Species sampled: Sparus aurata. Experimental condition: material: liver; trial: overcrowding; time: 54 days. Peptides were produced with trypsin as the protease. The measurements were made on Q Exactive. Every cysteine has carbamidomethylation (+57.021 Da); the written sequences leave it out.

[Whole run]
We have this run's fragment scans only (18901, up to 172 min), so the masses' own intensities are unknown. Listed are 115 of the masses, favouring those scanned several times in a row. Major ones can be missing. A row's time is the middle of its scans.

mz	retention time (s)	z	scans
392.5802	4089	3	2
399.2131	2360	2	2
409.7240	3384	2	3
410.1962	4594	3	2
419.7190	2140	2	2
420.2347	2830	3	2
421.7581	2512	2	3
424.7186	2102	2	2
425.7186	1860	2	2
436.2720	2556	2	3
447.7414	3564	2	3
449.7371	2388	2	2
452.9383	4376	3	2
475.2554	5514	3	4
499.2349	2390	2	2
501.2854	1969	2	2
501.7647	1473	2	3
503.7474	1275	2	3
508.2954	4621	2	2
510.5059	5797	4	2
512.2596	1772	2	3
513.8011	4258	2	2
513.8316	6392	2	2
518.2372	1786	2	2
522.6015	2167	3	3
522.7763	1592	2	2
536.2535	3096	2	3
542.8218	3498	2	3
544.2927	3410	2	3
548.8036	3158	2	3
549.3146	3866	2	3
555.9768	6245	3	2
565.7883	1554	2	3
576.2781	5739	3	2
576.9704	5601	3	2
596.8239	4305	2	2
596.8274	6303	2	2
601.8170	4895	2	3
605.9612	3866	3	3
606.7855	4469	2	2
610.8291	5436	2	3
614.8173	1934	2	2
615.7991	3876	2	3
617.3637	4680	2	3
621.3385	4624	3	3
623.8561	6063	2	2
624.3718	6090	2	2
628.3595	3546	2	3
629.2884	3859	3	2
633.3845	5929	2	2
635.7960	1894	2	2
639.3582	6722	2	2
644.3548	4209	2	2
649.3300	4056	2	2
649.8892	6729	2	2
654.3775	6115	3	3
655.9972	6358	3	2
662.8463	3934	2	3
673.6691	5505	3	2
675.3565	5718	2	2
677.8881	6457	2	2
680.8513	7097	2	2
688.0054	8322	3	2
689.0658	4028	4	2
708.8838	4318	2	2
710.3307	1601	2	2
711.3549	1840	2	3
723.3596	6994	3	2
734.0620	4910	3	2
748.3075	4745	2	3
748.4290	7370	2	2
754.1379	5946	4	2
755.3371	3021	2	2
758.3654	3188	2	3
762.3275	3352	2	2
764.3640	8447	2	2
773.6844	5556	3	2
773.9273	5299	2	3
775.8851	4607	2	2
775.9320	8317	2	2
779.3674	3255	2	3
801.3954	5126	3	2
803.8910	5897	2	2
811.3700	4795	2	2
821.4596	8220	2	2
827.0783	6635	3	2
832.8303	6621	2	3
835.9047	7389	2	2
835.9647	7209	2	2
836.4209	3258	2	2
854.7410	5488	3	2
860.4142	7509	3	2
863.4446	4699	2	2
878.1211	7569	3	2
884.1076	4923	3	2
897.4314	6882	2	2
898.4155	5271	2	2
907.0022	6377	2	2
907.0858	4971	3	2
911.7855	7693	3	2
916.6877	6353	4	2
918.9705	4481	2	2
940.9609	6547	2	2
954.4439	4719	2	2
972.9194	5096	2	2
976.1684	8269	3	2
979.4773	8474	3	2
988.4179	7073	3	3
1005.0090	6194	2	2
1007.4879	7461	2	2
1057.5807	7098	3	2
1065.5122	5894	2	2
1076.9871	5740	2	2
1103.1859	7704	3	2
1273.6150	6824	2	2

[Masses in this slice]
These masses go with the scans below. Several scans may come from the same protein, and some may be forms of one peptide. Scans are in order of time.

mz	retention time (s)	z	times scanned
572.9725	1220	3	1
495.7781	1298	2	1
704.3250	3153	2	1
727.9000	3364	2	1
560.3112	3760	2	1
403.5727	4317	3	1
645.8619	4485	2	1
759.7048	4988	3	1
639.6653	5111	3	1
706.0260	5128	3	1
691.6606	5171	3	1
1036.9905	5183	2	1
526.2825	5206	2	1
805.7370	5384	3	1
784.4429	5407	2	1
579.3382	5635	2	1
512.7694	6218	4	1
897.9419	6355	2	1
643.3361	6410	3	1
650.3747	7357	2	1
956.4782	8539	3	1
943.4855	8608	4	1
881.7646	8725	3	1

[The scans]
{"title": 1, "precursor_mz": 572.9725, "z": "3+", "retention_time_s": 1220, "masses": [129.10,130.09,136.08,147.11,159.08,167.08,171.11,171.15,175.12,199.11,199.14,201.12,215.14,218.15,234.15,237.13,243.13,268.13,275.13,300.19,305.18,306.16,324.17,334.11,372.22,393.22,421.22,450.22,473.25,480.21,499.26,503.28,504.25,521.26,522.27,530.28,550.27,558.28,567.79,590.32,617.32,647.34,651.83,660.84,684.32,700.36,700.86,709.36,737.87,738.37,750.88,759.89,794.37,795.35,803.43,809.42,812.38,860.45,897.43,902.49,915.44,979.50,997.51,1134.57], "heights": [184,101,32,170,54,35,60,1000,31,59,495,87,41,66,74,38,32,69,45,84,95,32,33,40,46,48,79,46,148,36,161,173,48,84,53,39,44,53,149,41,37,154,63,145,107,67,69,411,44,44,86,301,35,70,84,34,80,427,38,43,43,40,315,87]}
Matches: {"VVTPSVHHGGVGSPTSAK": 0.99}
Protein: Acyl-coenzyme A thioesterase 11 (ACOT11, A0A671XTR2)
Matched peaks: 129.10 (y_1-H2O), 130.09 (y_1-NH3), 147.11 (y_1), 159.08 (int SA), 171.11 (int TP-CO), 171.15 (a_2), 199.11 (int TP), 199.14 (b_2), 201.12 (y_2-NH3), 218.15 (y_2), 237.13 (int VH), 275.13 (int HH), 300.19 (b_3), 305.18 (y_3), 306.16 (int SVH-H2O), 324.17 (int SVH), 421.22 (int PSVH), 473.25 (y_15(3+)), 499.26 (y_11(2+)), 503.28 (y_5), 558.28 (int PSVHH), 567.79 (y_12(2+)), 590.32 (y_6), 617.32 (y_13(2+)), 647.34 (y_7), 651.83 (y_14-H2O(2+)), 660.84 (y_14(2+)), 700.36 (y_15-H2O(2+)), 700.86 (y_15-H2O(2+) isotope), 709.36 (y_15(2+)), 750.88 (y_16-H2O(2+)), 759.89 (y_16(2+)), 803.43 (y_9), 809.42 (y_17(2+)), 860.45 (y_10), 979.50 (y_11-H2O), 997.51 (y_11), 1134.57 (y_12)

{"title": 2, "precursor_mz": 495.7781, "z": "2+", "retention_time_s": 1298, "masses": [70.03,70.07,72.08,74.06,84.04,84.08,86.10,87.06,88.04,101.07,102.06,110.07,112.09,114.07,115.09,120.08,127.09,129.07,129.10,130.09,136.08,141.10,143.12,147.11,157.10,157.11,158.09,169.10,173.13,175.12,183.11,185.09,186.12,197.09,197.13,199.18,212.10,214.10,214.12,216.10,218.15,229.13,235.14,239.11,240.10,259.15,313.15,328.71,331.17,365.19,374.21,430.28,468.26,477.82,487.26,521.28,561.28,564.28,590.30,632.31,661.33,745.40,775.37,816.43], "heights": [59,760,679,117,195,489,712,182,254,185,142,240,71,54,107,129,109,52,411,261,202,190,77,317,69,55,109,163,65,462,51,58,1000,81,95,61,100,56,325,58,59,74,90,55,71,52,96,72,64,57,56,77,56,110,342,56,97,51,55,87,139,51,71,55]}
Matches: {"RFQEAIAR": 0.90}
Protein: Acyl-coenzyme A thioesterase 11 (ACOT11, A0A671XTR2)
Matched peaks: 84.04 (E-H2O immonium), 86.10 (L/I immonium), 101.07 (Q immonium), 102.06 (E immonium), 112.09 (R-NH3 immonium), 120.08 (F immonium), 157.11 (y_1-H2O), 158.09 (y_1-NH3), 175.12 (y_1), 229.13 (y_2-NH3), 430.28 (y_4), 487.26 (p-NH3(2+)), 561.28 (b_4), 632.31 (b_5), 745.40 (b_6), 816.43 (b_7)

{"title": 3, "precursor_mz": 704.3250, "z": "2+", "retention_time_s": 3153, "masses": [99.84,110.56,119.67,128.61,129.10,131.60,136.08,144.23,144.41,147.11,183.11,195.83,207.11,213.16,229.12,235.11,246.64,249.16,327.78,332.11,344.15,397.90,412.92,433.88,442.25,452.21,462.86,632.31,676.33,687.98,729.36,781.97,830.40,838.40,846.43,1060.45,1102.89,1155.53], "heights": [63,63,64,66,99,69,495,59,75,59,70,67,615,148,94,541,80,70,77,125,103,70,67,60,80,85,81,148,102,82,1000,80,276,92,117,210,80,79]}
Matches: {"AYIDDTPPEQMK": 0.99}
Protein: Bifunctional glutamate/proline--tRNA ligase (EPRS1, A0A671YUF6)
Matched peaks: 129.10 (y_1-H2O), 136.08 (Y immonium), 147.11 (y_1), 207.11 (a_2), 229.12 (int ID), 235.11 (b_2), 332.11 (int DDT), 344.15 (int IDD), 452.21 (int PPEQ), 632.31 (y_5), 729.36 (y_6), 830.40 (y_7), 1060.45 (y_9), 1155.53 (y_10-H2O)

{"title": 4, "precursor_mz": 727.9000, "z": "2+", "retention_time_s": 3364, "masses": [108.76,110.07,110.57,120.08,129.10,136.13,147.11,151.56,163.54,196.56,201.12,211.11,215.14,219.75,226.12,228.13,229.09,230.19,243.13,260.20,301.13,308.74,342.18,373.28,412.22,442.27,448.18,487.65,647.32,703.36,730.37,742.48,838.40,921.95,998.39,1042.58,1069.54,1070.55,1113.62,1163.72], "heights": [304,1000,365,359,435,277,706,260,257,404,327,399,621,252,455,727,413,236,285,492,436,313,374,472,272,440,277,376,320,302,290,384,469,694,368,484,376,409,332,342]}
Matches: {"INNANGEAQAVLLK": 0.99}
Protein: Stomatin-like protein 2, mitochondrial (STOML2, A0A671V5B4)
Matched peaks: 129.10 (y_1-H2O), 147.11 (y_1), 211.11 (b_2-NH3), 228.13 (b_2), 260.20 (y_2), 342.18 (b_3), 373.28 (y_3), 742.48 (y_7), 1042.58 (y_10), 1113.62 (y_11)

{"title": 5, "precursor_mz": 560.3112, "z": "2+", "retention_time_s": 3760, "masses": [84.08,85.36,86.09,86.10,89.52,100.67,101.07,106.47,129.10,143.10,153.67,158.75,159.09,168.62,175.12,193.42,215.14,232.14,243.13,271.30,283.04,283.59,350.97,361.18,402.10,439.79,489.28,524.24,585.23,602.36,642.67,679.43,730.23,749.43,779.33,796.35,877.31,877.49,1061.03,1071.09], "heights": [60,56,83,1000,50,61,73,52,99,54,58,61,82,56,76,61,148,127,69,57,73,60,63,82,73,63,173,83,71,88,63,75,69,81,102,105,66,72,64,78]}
Matches: {"LEQFIVNTR": 0.99}
Protein: Ethanolamine kinase (CHKB, A0A671Y8H0)
Matched peaks: 86.10 (L/I immonium), 101.07 (Q immonium), 175.12 (y_1), 215.14 (a_2), 243.13 (b_2), 489.28 (y_4), 602.36 (y_5), 749.43 (y_6), 877.49 (y_7)

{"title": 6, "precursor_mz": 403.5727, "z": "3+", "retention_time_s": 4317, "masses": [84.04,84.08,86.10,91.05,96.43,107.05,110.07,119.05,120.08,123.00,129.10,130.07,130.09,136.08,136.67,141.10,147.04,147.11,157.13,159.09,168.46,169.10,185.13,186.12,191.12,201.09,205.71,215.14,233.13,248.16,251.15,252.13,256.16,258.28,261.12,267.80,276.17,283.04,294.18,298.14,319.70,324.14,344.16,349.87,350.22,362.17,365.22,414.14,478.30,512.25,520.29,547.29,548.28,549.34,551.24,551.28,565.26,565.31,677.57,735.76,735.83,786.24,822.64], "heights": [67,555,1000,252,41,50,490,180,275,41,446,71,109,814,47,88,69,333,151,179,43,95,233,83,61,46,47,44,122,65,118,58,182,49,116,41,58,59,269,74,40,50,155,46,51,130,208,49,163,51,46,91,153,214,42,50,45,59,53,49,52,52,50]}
Matches: {"GKPYTIALAFK": 0.99}
Protein: 5-formyltetrahydrofolate cyclo-ligase (MTHFS, A0A671THV6)
Matched peaks: 84.08 (K-NH3 immonium), 86.10 (L/I immonium), 120.08 (F immonium), 129.10 (y_1-H2O), 130.09 (y_1-NH3), 136.08 (Y immonium), 147.11 (y_1), 157.13 (int IA-CO), 169.10 (b_2-NH3), 185.13 (int IA), 186.12 (b_2), 215.14 (int TI), 233.13 (int PY-CO), 256.16 (int ALA), 261.12 (int PY), 276.17 (y_2-H2O), 294.18 (y_2), 344.16 (int PYT-H2O), 362.17 (int PYT), 365.22 (y_3), 478.30 (y_4), 547.29 (b_5), 549.34 (y_5)

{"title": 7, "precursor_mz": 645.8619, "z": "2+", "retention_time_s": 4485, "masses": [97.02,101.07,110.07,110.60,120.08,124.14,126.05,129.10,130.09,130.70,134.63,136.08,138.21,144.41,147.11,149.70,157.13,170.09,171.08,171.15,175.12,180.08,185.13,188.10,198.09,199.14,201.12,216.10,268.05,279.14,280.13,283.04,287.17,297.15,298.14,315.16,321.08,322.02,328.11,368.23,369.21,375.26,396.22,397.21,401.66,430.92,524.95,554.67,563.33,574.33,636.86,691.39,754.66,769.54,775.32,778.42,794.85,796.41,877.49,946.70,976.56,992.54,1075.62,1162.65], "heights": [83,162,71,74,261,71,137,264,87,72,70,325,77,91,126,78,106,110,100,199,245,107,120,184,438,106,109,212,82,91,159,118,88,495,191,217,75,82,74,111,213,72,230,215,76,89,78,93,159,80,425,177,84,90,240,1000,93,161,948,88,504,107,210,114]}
Matches: {"QSVVVSQQLFR": 0.99}
Protein: 5-formyltetrahydrofolate cyclo-ligase (MTHFS, A0A671THV6)
Matched peaks: 101.07 (a_1), 120.08 (F immonium), 171.15 (int VV-CO), 175.12 (y_1), 188.10 (a_2), 198.09 (b_2-H2O), 199.14 (int VV), 216.10 (b_2), 287.17 (a_3), 297.15 (b_3-H2O), 298.14 (b_3-NH3), 315.16 (b_3), 396.22 (b_4-H2O), 397.21 (b_4-NH3), 563.33 (y_4), 636.86 (p-H2O(2+)), 691.39 (y_5), 778.42 (y_6), 877.49 (y_7), 976.56 (y_8), 1075.62 (y_9), 1162.65 (y_10)

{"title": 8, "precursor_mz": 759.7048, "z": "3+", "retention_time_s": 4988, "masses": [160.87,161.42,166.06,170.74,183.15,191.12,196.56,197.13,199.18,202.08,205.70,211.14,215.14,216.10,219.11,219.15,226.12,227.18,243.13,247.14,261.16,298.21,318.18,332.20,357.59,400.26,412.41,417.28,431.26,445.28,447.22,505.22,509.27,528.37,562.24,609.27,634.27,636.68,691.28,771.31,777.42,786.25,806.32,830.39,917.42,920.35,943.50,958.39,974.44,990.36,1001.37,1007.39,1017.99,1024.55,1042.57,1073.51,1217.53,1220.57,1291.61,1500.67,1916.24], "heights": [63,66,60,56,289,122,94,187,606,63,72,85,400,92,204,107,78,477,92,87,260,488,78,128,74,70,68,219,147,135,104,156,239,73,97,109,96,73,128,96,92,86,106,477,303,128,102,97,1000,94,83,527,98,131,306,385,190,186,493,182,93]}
Matches: {"EIGNLLHPSVPISNDEDADNK": 0.99}
Protein: Serine--tRNA ligase, cytoplasmic (SARS1, A0A671UBC4)
Matched peaks: 215.14 (a_2), 243.13 (b_2), 261.16 (y_2), 447.22 (y_4), 509.27 (b_5-H2O), 562.24 (y_5), 609.27 (y_11(2+)), 691.28 (y_6), 777.42 (b_7), 806.32 (y_7), 920.35 (y_8), 943.50 (b_9-H2O), 990.36 (y_9-NH3), 1007.39 (y_9), 1017.99 (y_19(2+)), 1042.57 (b_10-H2O), 1217.53 (y_11), 1500.67 (y_14)
Likely co-fragmented peptide: IIAFVGSPVEDNEK, charge 2, m/z 759.40; its peaks: 227.18 (b_2), 298.21 (b_3), 445.28 (b_4), 505.22 (y_4), 634.27 (y_5), 830.39 (y_7), 917.42 (y_8), 974.44 (y_9), 1073.51 (y_10), 1220.57 (y_11), 1291.61 (y_12)

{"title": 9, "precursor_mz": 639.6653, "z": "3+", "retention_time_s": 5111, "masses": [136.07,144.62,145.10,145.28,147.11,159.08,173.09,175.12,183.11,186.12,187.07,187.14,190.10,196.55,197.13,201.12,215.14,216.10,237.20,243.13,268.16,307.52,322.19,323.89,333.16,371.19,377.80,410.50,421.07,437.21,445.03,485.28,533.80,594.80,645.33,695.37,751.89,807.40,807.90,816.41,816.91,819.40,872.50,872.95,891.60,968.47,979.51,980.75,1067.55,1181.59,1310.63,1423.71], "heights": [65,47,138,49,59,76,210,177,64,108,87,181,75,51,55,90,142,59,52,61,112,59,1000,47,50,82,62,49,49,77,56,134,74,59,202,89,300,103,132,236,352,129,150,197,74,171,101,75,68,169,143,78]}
Matches: {"ATLENVTNVRPLGDDFR": 0.99}
Protein: CXXC motif containing zinc binding protein (CZIB, A0A671UP49)
Matched peaks: 145.10 (a_2), 173.09 (b_2), 175.12 (y_1), 183.11 (int VT-H2O), 187.14 (int TL-CO), 197.13 (int TL-H2O), 201.12 (int VT), 215.14 (int TL), 216.10 (int TN), 243.13 (int LE), 268.16 (b_3-H2O), 322.19 (y_2), 437.21 (y_3), 594.80 (y_10(2+)), 645.33 (y_11(2+)), 751.89 (y_13(2+)), 807.40 (y_14-H2O(2+)), 807.90 (y_14-NH3(2+)), 816.41 (y_14(2+)), 816.91 (y_14(2+) isotope), 819.40 (y_7), 872.95 (y_15(2+))

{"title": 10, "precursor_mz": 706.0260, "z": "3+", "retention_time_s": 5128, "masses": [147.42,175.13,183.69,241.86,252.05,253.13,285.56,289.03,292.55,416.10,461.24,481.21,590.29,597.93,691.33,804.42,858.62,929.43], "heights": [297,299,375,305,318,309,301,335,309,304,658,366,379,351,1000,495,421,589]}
Matches: {"LSDQREAELQAALTEAQSR": 0.90}
Protein: Ribosome binding protein 1b (LOC115581698, A0A671V3Q8)
Matched peaks: 461.24 (y_4), 590.29 (y_5), 691.33 (y_6), 804.42 (y_7), 929.43 (b_8)

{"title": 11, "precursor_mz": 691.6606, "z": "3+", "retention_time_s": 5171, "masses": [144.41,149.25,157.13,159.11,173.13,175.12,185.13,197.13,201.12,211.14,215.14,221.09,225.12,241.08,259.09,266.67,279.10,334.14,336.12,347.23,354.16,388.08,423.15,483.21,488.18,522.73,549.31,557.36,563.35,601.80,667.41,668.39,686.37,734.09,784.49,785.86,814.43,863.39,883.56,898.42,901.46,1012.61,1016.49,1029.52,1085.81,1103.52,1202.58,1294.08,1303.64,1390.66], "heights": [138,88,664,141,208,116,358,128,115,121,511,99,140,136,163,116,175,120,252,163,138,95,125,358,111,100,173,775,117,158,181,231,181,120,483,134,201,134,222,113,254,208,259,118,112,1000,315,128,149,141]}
Matches: {"ALYDGYSTVSDSGAHNFLR": 0.99}
Protein: Dipeptidyl peptidase 3 (DPP3, A0A671VIP8)
Matched peaks: 157.13 (a_2), 175.12 (y_1), 185.13 (b_2), 336.12 (int YDG), 423.15 (int DGYS), 549.31 (y_4), 601.80 (y_11(2+)), 686.37 (y_5), 814.43 (y_7), 863.39 (y_16(2+)), 901.46 (y_8), 1016.49 (y_9), 1103.52 (y_10), 1202.58 (y_11), 1303.64 (y_12), 1390.66 (y_13)
Likely co-fragmented peptide: ELEEVVQPIISK, charge 2, m/z 692.39; its peaks: 347.23 (y_3), 557.36 (y_5), 784.49 (y_7), 883.56 (y_8), 1012.61 (y_9)

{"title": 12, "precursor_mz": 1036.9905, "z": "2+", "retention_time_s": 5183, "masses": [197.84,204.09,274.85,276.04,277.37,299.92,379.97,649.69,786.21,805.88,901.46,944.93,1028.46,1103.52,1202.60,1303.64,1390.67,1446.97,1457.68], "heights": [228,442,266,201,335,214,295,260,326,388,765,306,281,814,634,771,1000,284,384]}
The same neutral mass as scan 11, at another charge and at about the same time. The peaks in common include that scan's y_8, y_10, y_11, y_12 and y_13.
Matches: {"ALYDGYSTVSDSGAHNFLR": 0.90}
Protein: Dipeptidyl peptidase 3 (DPP3, A0A671VIP8)
Matched peaks: 805.88 (y_15(2+)), 901.46 (y_8), 944.93 (y_17(2+)), 1028.46 (p-NH3(2+)), 1103.52 (y_10), 1202.60 (y_11), 1303.64 (y_12), 1390.67 (y_13)

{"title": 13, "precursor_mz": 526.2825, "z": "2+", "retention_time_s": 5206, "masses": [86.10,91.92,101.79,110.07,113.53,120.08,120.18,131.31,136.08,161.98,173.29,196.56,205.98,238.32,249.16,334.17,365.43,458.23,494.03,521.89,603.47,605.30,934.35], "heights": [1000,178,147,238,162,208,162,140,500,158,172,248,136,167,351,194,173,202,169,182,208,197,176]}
Matches: {"LYGIFPEGR": 0.90}
Protein: Ethanolamine kinase (CHKB, A0A671Y8H0)
Matched peaks: 86.10 (L/I immonium), 120.08 (F immonium), 136.08 (Y immonium), 249.16 (a_2), 334.17 (b_3), 458.23 (y_4), 605.30 (y_5)

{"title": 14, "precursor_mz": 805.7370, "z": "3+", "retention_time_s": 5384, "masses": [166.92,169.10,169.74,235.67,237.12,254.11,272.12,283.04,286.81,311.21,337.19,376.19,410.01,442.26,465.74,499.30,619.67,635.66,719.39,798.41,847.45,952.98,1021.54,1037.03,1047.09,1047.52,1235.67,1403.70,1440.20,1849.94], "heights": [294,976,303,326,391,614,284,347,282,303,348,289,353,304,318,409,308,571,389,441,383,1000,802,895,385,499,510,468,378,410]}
Matches: {"SSPAPAPAGLYEQVAEQGEMVRK": 0.90}
Protein: Bifunctional glutamate/proline--tRNA ligase (EPRS1, A0A671YUF6)
Matched peaks: 254.11 (b_3-H2O), 272.12 (b_3), 337.19 (int PAPA), 719.39 (y_6), 847.45 (y_7), 952.98 (y_17(2+)), 1037.03 (y_19(2+)), 1047.52 (y_9), 1403.70 (y_12)

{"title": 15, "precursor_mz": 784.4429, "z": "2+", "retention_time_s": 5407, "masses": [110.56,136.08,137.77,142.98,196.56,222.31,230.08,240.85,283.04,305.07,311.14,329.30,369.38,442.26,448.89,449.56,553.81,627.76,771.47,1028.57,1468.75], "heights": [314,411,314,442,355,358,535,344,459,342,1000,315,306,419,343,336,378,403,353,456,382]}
Matches: {"QQALVQEQLAQLAK": 0.50}
Protein: Coiled-coil-helix-coiled-coil-helix domain containing 6b (chchd6, A0A671XLW3), if the peptide is right
Matched peaks: 311.14 (b_3-NH3), 442.26 (y_8-NH3(2+)), 771.47 (y_7), 1028.57 (y_9)

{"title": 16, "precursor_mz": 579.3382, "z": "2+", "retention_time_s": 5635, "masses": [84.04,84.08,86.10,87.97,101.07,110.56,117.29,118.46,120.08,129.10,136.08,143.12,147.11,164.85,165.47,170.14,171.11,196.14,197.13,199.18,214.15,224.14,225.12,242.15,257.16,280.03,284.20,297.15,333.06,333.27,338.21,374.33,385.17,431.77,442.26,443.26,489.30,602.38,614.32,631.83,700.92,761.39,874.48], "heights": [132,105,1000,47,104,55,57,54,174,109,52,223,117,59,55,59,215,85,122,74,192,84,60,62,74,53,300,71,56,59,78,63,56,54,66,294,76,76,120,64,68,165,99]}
Matches: {"GILLFGNPAQK": 0.99}
Protein: Very long-chain specific acyl-CoA dehydrogenase, mitochondrial (ACADVL, A0A671WET0)
Matched peaks: 84.04 (Q-NH3 immonium), 84.08 (K-NH3 immonium), 86.10 (L/I immonium), 101.07 (Q immonium), 120.08 (F immonium), 129.10 (y_1-H2O), 143.12 (a_2), 147.11 (y_1), 171.11 (b_2), 257.16 (y_2-H2O), 284.20 (b_3), 297.15 (int PAQ), 443.26 (y_4), 614.32 (y_6), 761.39 (y_7), 874.48 (y_8)

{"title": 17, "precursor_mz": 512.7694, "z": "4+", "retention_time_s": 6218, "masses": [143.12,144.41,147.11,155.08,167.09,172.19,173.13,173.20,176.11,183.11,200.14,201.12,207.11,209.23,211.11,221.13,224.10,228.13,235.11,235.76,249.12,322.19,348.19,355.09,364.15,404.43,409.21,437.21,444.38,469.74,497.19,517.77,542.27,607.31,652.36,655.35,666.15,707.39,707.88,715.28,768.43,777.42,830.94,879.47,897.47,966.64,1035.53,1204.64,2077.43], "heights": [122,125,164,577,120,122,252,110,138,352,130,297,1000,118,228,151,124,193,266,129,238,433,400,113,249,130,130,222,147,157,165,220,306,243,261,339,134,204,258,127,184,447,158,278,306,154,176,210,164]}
Matches: {"GPSFEVQVGLHELLGHGSGK": 0.99}
Protein: Dipeptidyl peptidase 3 (DPP3, A0A671VIP8)
Matched peaks: 147.11 (y_1), 155.08 (b_2), 224.10 (b_3-H2O), 348.19 (y_4), 364.15 (int SFE), 437.21 (int GLHE), 517.77 (y_10(2+)), 542.27 (y_6), 652.36 (y_13(2+)), 655.35 (y_7), 707.39 (y_14-H2O(2+)), 707.88 (y_14-NH3(2+)), 768.43 (y_8), 897.47 (y_9), 1204.64 (y_12)

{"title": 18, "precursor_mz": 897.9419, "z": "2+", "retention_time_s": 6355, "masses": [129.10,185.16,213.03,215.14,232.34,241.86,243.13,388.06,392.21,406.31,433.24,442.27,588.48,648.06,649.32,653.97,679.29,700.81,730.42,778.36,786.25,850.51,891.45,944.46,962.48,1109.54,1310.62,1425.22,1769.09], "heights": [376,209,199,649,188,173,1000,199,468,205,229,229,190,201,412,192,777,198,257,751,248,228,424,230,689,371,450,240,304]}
Matches: {"ELLESNFALVGDDGTSK": 0.99}
Protein: PAT complex subunit CCDC47 (CCDC47, A0A671YGT6)
Matched peaks: 129.10 (y_1-H2O), 215.14 (a_2), 243.13 (b_2), 392.21 (y_4), 679.29 (y_7), 778.36 (y_8), 891.45 (y_9), 944.46 (y_10-H2O), 962.48 (y_10), 1109.54 (y_11), 1310.62 (y_13)

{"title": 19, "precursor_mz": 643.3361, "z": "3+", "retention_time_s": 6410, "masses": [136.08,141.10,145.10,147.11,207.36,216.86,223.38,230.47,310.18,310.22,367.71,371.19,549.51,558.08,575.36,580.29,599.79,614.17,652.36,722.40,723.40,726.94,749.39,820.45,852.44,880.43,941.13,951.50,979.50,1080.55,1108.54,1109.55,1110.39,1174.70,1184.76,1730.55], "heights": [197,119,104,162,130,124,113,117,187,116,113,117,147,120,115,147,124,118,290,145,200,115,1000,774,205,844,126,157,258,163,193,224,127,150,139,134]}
Matches: {"VN(-nh3)GRPLEMVEPATLQYK": 0.65}
Protein: Small ribosomal subunit protein uS9 (RPS16, A0A671XB65), if the peptide is right
Matched peaks: 136.08 (Y immonium), 147.11 (y_1), 310.18 (y_2), 652.36 (y_5), 723.40 (y_6), 749.39 (b_7), 820.45 (y_7), 852.44 (a_8), 880.43 (b_8), 951.50 (a_9), 979.50 (b_9), 1080.55 (a_10), 1108.54 (b_10), 1109.55 (b_10 isotope)

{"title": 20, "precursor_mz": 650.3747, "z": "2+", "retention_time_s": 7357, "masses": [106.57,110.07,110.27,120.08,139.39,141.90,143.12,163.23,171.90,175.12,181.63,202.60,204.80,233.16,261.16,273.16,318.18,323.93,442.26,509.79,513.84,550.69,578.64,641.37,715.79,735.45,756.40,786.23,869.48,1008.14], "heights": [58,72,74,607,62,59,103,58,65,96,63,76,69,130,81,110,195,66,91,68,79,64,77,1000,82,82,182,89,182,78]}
Matches: {"GLFLIDPNGVVR": 0.90}
Protein: Thioredoxin-dependent peroxide reductase, mitochondrial (PRDX3, A0A671XM95)
Matched peaks: 120.08 (F immonium), 143.12 (a_2), 175.12 (y_1), 233.16 (int LF-CO), 261.16 (int LF), 318.18 (b_3), 641.37 (y_6), 756.40 (y_7), 869.48 (y_8)

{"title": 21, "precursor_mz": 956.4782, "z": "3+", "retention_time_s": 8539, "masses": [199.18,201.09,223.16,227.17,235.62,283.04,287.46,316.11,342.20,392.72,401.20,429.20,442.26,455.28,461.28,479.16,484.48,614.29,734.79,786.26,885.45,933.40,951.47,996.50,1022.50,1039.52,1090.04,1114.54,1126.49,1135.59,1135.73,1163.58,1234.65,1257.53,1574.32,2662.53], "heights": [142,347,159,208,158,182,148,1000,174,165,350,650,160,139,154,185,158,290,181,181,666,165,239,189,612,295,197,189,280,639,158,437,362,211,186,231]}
Matches: {"AEDIIFTSGGTEANNLVLHTAVEYFR": 0.90}
Protein: Selenocysteine lyase (SCLY, A0A671W1B2)
Matched peaks: 199.18 (int II-CO), 201.09 (b_2), 227.17 (int II), 316.11 (b_3), 342.20 (int DII), 401.20 (a_4), 429.20 (b_4), 614.29 (y_4), 885.45 (y_7), 1022.50 (y_8), 1039.52 (y_19(2+)), 1090.04 (y_20(2+)), 1135.59 (y_9), 1163.58 (y_21(2+)), 1234.65 (y_10)

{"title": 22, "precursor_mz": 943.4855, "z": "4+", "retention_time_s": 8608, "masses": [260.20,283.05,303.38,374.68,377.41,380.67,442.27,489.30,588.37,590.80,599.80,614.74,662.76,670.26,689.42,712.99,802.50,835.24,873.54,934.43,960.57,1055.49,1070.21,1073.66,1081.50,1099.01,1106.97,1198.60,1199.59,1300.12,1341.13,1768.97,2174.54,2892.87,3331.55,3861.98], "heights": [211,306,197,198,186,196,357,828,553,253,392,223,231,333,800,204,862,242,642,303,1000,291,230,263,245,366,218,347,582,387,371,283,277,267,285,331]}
Matches: {"KKEPVGEDESVPEEAENLESLSAETLSALTVTQIK": 0.90}
Protein: Serine--tRNA ligase, cytoplasmic (SARS1, A0A671UBC4)
Matched peaks: 260.20 (y_2), 442.27 (int VTQI), 489.30 (y_4), 588.37 (y_5), 590.80 (b_11-H2O(2+)), 599.80 (b_11(2+)), 670.26 (int PEEAEN), 689.42 (y_6), 802.50 (y_7), 873.54 (y_8), 934.43 (b_17(2+)), 960.57 (y_9), 1055.49 (b_19(2+)), 1073.66 (y_10), 1099.01 (b_20(2+)), 1198.60 (b_11)

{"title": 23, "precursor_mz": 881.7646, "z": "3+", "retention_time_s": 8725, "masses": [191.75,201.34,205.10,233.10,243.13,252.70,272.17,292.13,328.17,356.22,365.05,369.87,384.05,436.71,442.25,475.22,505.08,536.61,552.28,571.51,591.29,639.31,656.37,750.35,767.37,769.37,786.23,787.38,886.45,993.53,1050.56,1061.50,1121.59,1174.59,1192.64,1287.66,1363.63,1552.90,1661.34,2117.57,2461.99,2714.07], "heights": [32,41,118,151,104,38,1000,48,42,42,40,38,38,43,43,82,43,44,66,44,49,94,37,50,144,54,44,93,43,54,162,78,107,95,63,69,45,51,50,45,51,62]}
Matches: {"VSGDSVELVEYEGSAAGLIQSFTER": 0.90}
Protein: Dipeptidyl peptidase 3 (DPP3, A0A671VIP8)
Matched peaks: 552.28 (y_4), 639.31 (y_5), 750.35 (y_6-NH3), 767.37 (y_6), 769.37 (b_8-H2O), 787.38 (b_8), 886.45 (b_9), 993.53 (y_8), 1050.56 (y_9), 1121.59 (y_10), 1192.64 (y_11)

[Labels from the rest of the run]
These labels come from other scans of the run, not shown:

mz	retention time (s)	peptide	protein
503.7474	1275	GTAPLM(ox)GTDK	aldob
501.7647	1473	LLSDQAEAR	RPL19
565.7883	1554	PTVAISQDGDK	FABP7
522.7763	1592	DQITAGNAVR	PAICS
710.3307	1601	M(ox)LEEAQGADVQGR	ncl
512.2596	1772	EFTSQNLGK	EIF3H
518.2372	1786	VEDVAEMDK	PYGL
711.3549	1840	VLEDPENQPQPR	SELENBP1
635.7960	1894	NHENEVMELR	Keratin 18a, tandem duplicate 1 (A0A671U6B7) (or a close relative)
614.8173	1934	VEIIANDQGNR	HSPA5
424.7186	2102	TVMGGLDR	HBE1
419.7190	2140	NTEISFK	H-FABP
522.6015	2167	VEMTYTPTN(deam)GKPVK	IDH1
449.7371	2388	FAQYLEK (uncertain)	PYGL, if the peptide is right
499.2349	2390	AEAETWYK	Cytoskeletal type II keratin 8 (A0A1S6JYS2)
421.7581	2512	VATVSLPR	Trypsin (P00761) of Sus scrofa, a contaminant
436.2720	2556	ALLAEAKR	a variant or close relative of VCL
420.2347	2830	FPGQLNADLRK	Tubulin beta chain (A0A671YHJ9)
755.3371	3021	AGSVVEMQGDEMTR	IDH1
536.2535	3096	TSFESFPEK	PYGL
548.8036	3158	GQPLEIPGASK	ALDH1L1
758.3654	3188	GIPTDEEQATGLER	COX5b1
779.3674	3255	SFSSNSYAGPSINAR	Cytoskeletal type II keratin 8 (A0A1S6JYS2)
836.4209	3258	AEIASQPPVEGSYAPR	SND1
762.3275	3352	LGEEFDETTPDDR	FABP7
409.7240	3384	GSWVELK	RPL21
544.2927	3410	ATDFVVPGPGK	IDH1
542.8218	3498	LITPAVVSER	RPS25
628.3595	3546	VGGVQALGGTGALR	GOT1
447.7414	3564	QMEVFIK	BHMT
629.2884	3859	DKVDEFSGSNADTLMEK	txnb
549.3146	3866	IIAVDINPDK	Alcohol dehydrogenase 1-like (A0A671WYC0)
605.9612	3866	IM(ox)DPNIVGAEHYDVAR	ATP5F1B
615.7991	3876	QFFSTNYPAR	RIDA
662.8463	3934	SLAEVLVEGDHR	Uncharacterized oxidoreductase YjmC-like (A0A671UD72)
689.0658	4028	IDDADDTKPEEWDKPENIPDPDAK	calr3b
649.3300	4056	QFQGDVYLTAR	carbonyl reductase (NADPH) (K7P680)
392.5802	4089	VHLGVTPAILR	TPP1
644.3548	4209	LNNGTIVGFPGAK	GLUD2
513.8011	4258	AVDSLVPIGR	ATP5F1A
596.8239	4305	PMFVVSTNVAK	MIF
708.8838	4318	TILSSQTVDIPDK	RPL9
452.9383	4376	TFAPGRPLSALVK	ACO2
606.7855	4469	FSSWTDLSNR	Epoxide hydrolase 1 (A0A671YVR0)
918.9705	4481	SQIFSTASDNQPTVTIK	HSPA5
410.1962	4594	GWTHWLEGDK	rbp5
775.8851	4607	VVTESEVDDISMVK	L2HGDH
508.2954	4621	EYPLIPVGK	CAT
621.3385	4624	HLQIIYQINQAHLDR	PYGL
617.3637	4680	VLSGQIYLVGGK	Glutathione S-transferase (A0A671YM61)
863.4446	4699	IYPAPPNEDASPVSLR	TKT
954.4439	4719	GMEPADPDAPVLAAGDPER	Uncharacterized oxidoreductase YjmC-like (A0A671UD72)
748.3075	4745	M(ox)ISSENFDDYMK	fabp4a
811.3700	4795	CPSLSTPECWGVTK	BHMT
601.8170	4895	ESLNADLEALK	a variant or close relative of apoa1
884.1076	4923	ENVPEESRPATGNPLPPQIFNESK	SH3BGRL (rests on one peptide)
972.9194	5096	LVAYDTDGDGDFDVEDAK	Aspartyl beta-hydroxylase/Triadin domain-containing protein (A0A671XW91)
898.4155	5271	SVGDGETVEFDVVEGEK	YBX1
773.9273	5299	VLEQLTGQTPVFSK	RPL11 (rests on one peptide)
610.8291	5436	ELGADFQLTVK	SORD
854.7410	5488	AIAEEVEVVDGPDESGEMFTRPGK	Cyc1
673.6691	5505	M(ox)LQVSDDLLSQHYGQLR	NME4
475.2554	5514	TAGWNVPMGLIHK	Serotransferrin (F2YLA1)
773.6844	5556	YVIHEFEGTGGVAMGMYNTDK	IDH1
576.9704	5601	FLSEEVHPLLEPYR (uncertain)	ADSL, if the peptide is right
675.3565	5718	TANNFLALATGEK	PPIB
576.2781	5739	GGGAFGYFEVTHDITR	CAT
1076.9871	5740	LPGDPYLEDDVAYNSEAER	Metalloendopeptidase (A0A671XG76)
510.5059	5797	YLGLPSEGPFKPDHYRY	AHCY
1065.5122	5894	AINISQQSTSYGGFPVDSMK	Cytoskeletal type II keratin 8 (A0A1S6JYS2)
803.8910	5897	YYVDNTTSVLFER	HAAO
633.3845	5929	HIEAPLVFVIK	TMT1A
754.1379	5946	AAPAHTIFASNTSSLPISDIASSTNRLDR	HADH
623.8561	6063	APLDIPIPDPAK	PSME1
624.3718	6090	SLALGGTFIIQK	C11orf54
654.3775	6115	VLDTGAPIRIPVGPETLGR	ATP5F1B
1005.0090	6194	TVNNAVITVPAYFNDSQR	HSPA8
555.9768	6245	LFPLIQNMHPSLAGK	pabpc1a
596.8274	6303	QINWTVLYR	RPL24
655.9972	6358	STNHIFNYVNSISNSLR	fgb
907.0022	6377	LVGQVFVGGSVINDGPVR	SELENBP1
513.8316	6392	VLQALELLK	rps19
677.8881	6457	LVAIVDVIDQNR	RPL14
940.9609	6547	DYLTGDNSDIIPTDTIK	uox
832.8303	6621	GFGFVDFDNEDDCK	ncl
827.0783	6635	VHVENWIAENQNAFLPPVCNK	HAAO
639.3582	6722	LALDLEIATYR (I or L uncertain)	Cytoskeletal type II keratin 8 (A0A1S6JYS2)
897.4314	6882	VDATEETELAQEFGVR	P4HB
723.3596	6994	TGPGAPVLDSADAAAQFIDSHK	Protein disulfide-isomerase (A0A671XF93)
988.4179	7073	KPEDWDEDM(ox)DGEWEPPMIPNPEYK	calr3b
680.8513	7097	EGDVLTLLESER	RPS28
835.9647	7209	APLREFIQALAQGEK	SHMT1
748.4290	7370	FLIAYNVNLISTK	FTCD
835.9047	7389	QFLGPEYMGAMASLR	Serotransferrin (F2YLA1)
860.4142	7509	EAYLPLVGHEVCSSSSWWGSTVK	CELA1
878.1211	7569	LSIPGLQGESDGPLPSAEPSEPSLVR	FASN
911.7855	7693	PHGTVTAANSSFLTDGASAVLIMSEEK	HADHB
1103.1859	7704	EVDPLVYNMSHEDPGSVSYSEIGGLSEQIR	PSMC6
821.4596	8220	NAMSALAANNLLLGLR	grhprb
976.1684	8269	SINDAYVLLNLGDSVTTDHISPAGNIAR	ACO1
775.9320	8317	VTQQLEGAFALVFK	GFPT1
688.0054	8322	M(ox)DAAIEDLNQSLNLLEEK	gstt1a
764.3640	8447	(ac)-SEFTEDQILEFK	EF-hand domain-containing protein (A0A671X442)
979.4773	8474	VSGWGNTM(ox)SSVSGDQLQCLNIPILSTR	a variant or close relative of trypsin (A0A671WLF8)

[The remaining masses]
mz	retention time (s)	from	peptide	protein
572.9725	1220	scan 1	VVTPSVHHGGVGSPTSAK	ACOT11
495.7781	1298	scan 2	RFQEAIAR	ACOT11
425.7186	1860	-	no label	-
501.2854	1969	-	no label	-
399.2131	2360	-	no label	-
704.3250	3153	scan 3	AYIDDTPPEQMK	EPRS1
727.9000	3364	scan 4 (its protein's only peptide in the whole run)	INNANGEAQAVLLK	STOML2 (rests on one peptide)
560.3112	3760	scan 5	LEQFIVNTR	CHKB
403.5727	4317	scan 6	GKPYTIALAFK	MTHFS
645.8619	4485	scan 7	QSVVVSQQLFR	MTHFS
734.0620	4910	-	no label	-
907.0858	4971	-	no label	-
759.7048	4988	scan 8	EIGNLLHPSVPISNDEDADNK	SARS1
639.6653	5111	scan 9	ATLENVTNVRPLGDDFR	CZIB
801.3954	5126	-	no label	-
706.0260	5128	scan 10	LSDQREAELQAALTEAQSR	Ribosome binding protein 1b (A0A671V3Q8)
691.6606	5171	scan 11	ALYDGYSTVSDSGAHNFLR	DPP3
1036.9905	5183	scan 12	ALYDGYSTVSDSGAHNFLR	DPP3
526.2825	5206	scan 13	LYGIFPEGR	CHKB
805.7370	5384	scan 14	SSPAPAPAGLYEQVAEQGEMVRK	EPRS1
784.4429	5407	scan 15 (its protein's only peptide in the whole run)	QQALVQEQLAQLAK (only a guess)	chchd6, if the peptide is right (rests on one peptide)
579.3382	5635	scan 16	GILLFGNPAQK	ACADVL
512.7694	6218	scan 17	GPSFEVQVGLHELLGHGSGK	DPP3
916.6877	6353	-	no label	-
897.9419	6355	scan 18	ELLESNFALVGDDGTSK	CCDC47
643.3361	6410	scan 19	VN(-nh3)GRPLEMVEPATLQYK (uncertain)	RPS16, if the peptide is right
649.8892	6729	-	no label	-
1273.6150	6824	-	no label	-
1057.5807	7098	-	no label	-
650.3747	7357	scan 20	GLFLIDPNGVVR	PRDX3
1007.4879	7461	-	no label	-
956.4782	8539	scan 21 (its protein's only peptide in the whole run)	AEDIIFTSGGTEANNLVLHTAVEYFR	SCLY (rests on one peptide)
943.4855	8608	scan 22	KKEPVGEDESVPEEAENLESLSAETLSALTVTQIK	SARS1
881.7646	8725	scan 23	VSGDSVELVEYEGSAAGLIQSFTER	DPP3

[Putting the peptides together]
- Scans 1 and 2: 2 peptides of Acyl-coenzyme A thioesterase 11 (ACOT11, A0A671XTR2). These scans cover residues 337-344 and 463-480 of its 623 residues.
- Scans 3 and 14: 2 peptides of Bifunctional glutamate/proline--tRNA ligase (EPRS1, A0A671YUF6). These scans cover residues 287-298 and 983-1005 of its 1675 residues.
- Scans 5 and 13: 2 peptides of Ethanolamine kinase (CHKB, A0A671Y8H0). These scans cover residues 229-246 of its 487 residues.
- Scans 6 and 7: 2 peptides of 5-formyltetrahydrofolate cyclo-ligase (MTHFS, A0A671THV6). These scans cover residues 30-40 and 165-175 of its 200 residues.
- Scans 8 and 22: 2 peptides of Serine--tRNA ligase, cytoplasmic (SARS1, A0A671UBC4). These scans cover residues 112-146 and 176-196 of its 553 residues.
- Scans 11, 12, 17 and 23: 3 peptides of Dipeptidyl peptidase 3 (DPP3, A0A671VIP8). These scans cover residues 437-456, 640-658 and 680-704 of its 728 residues.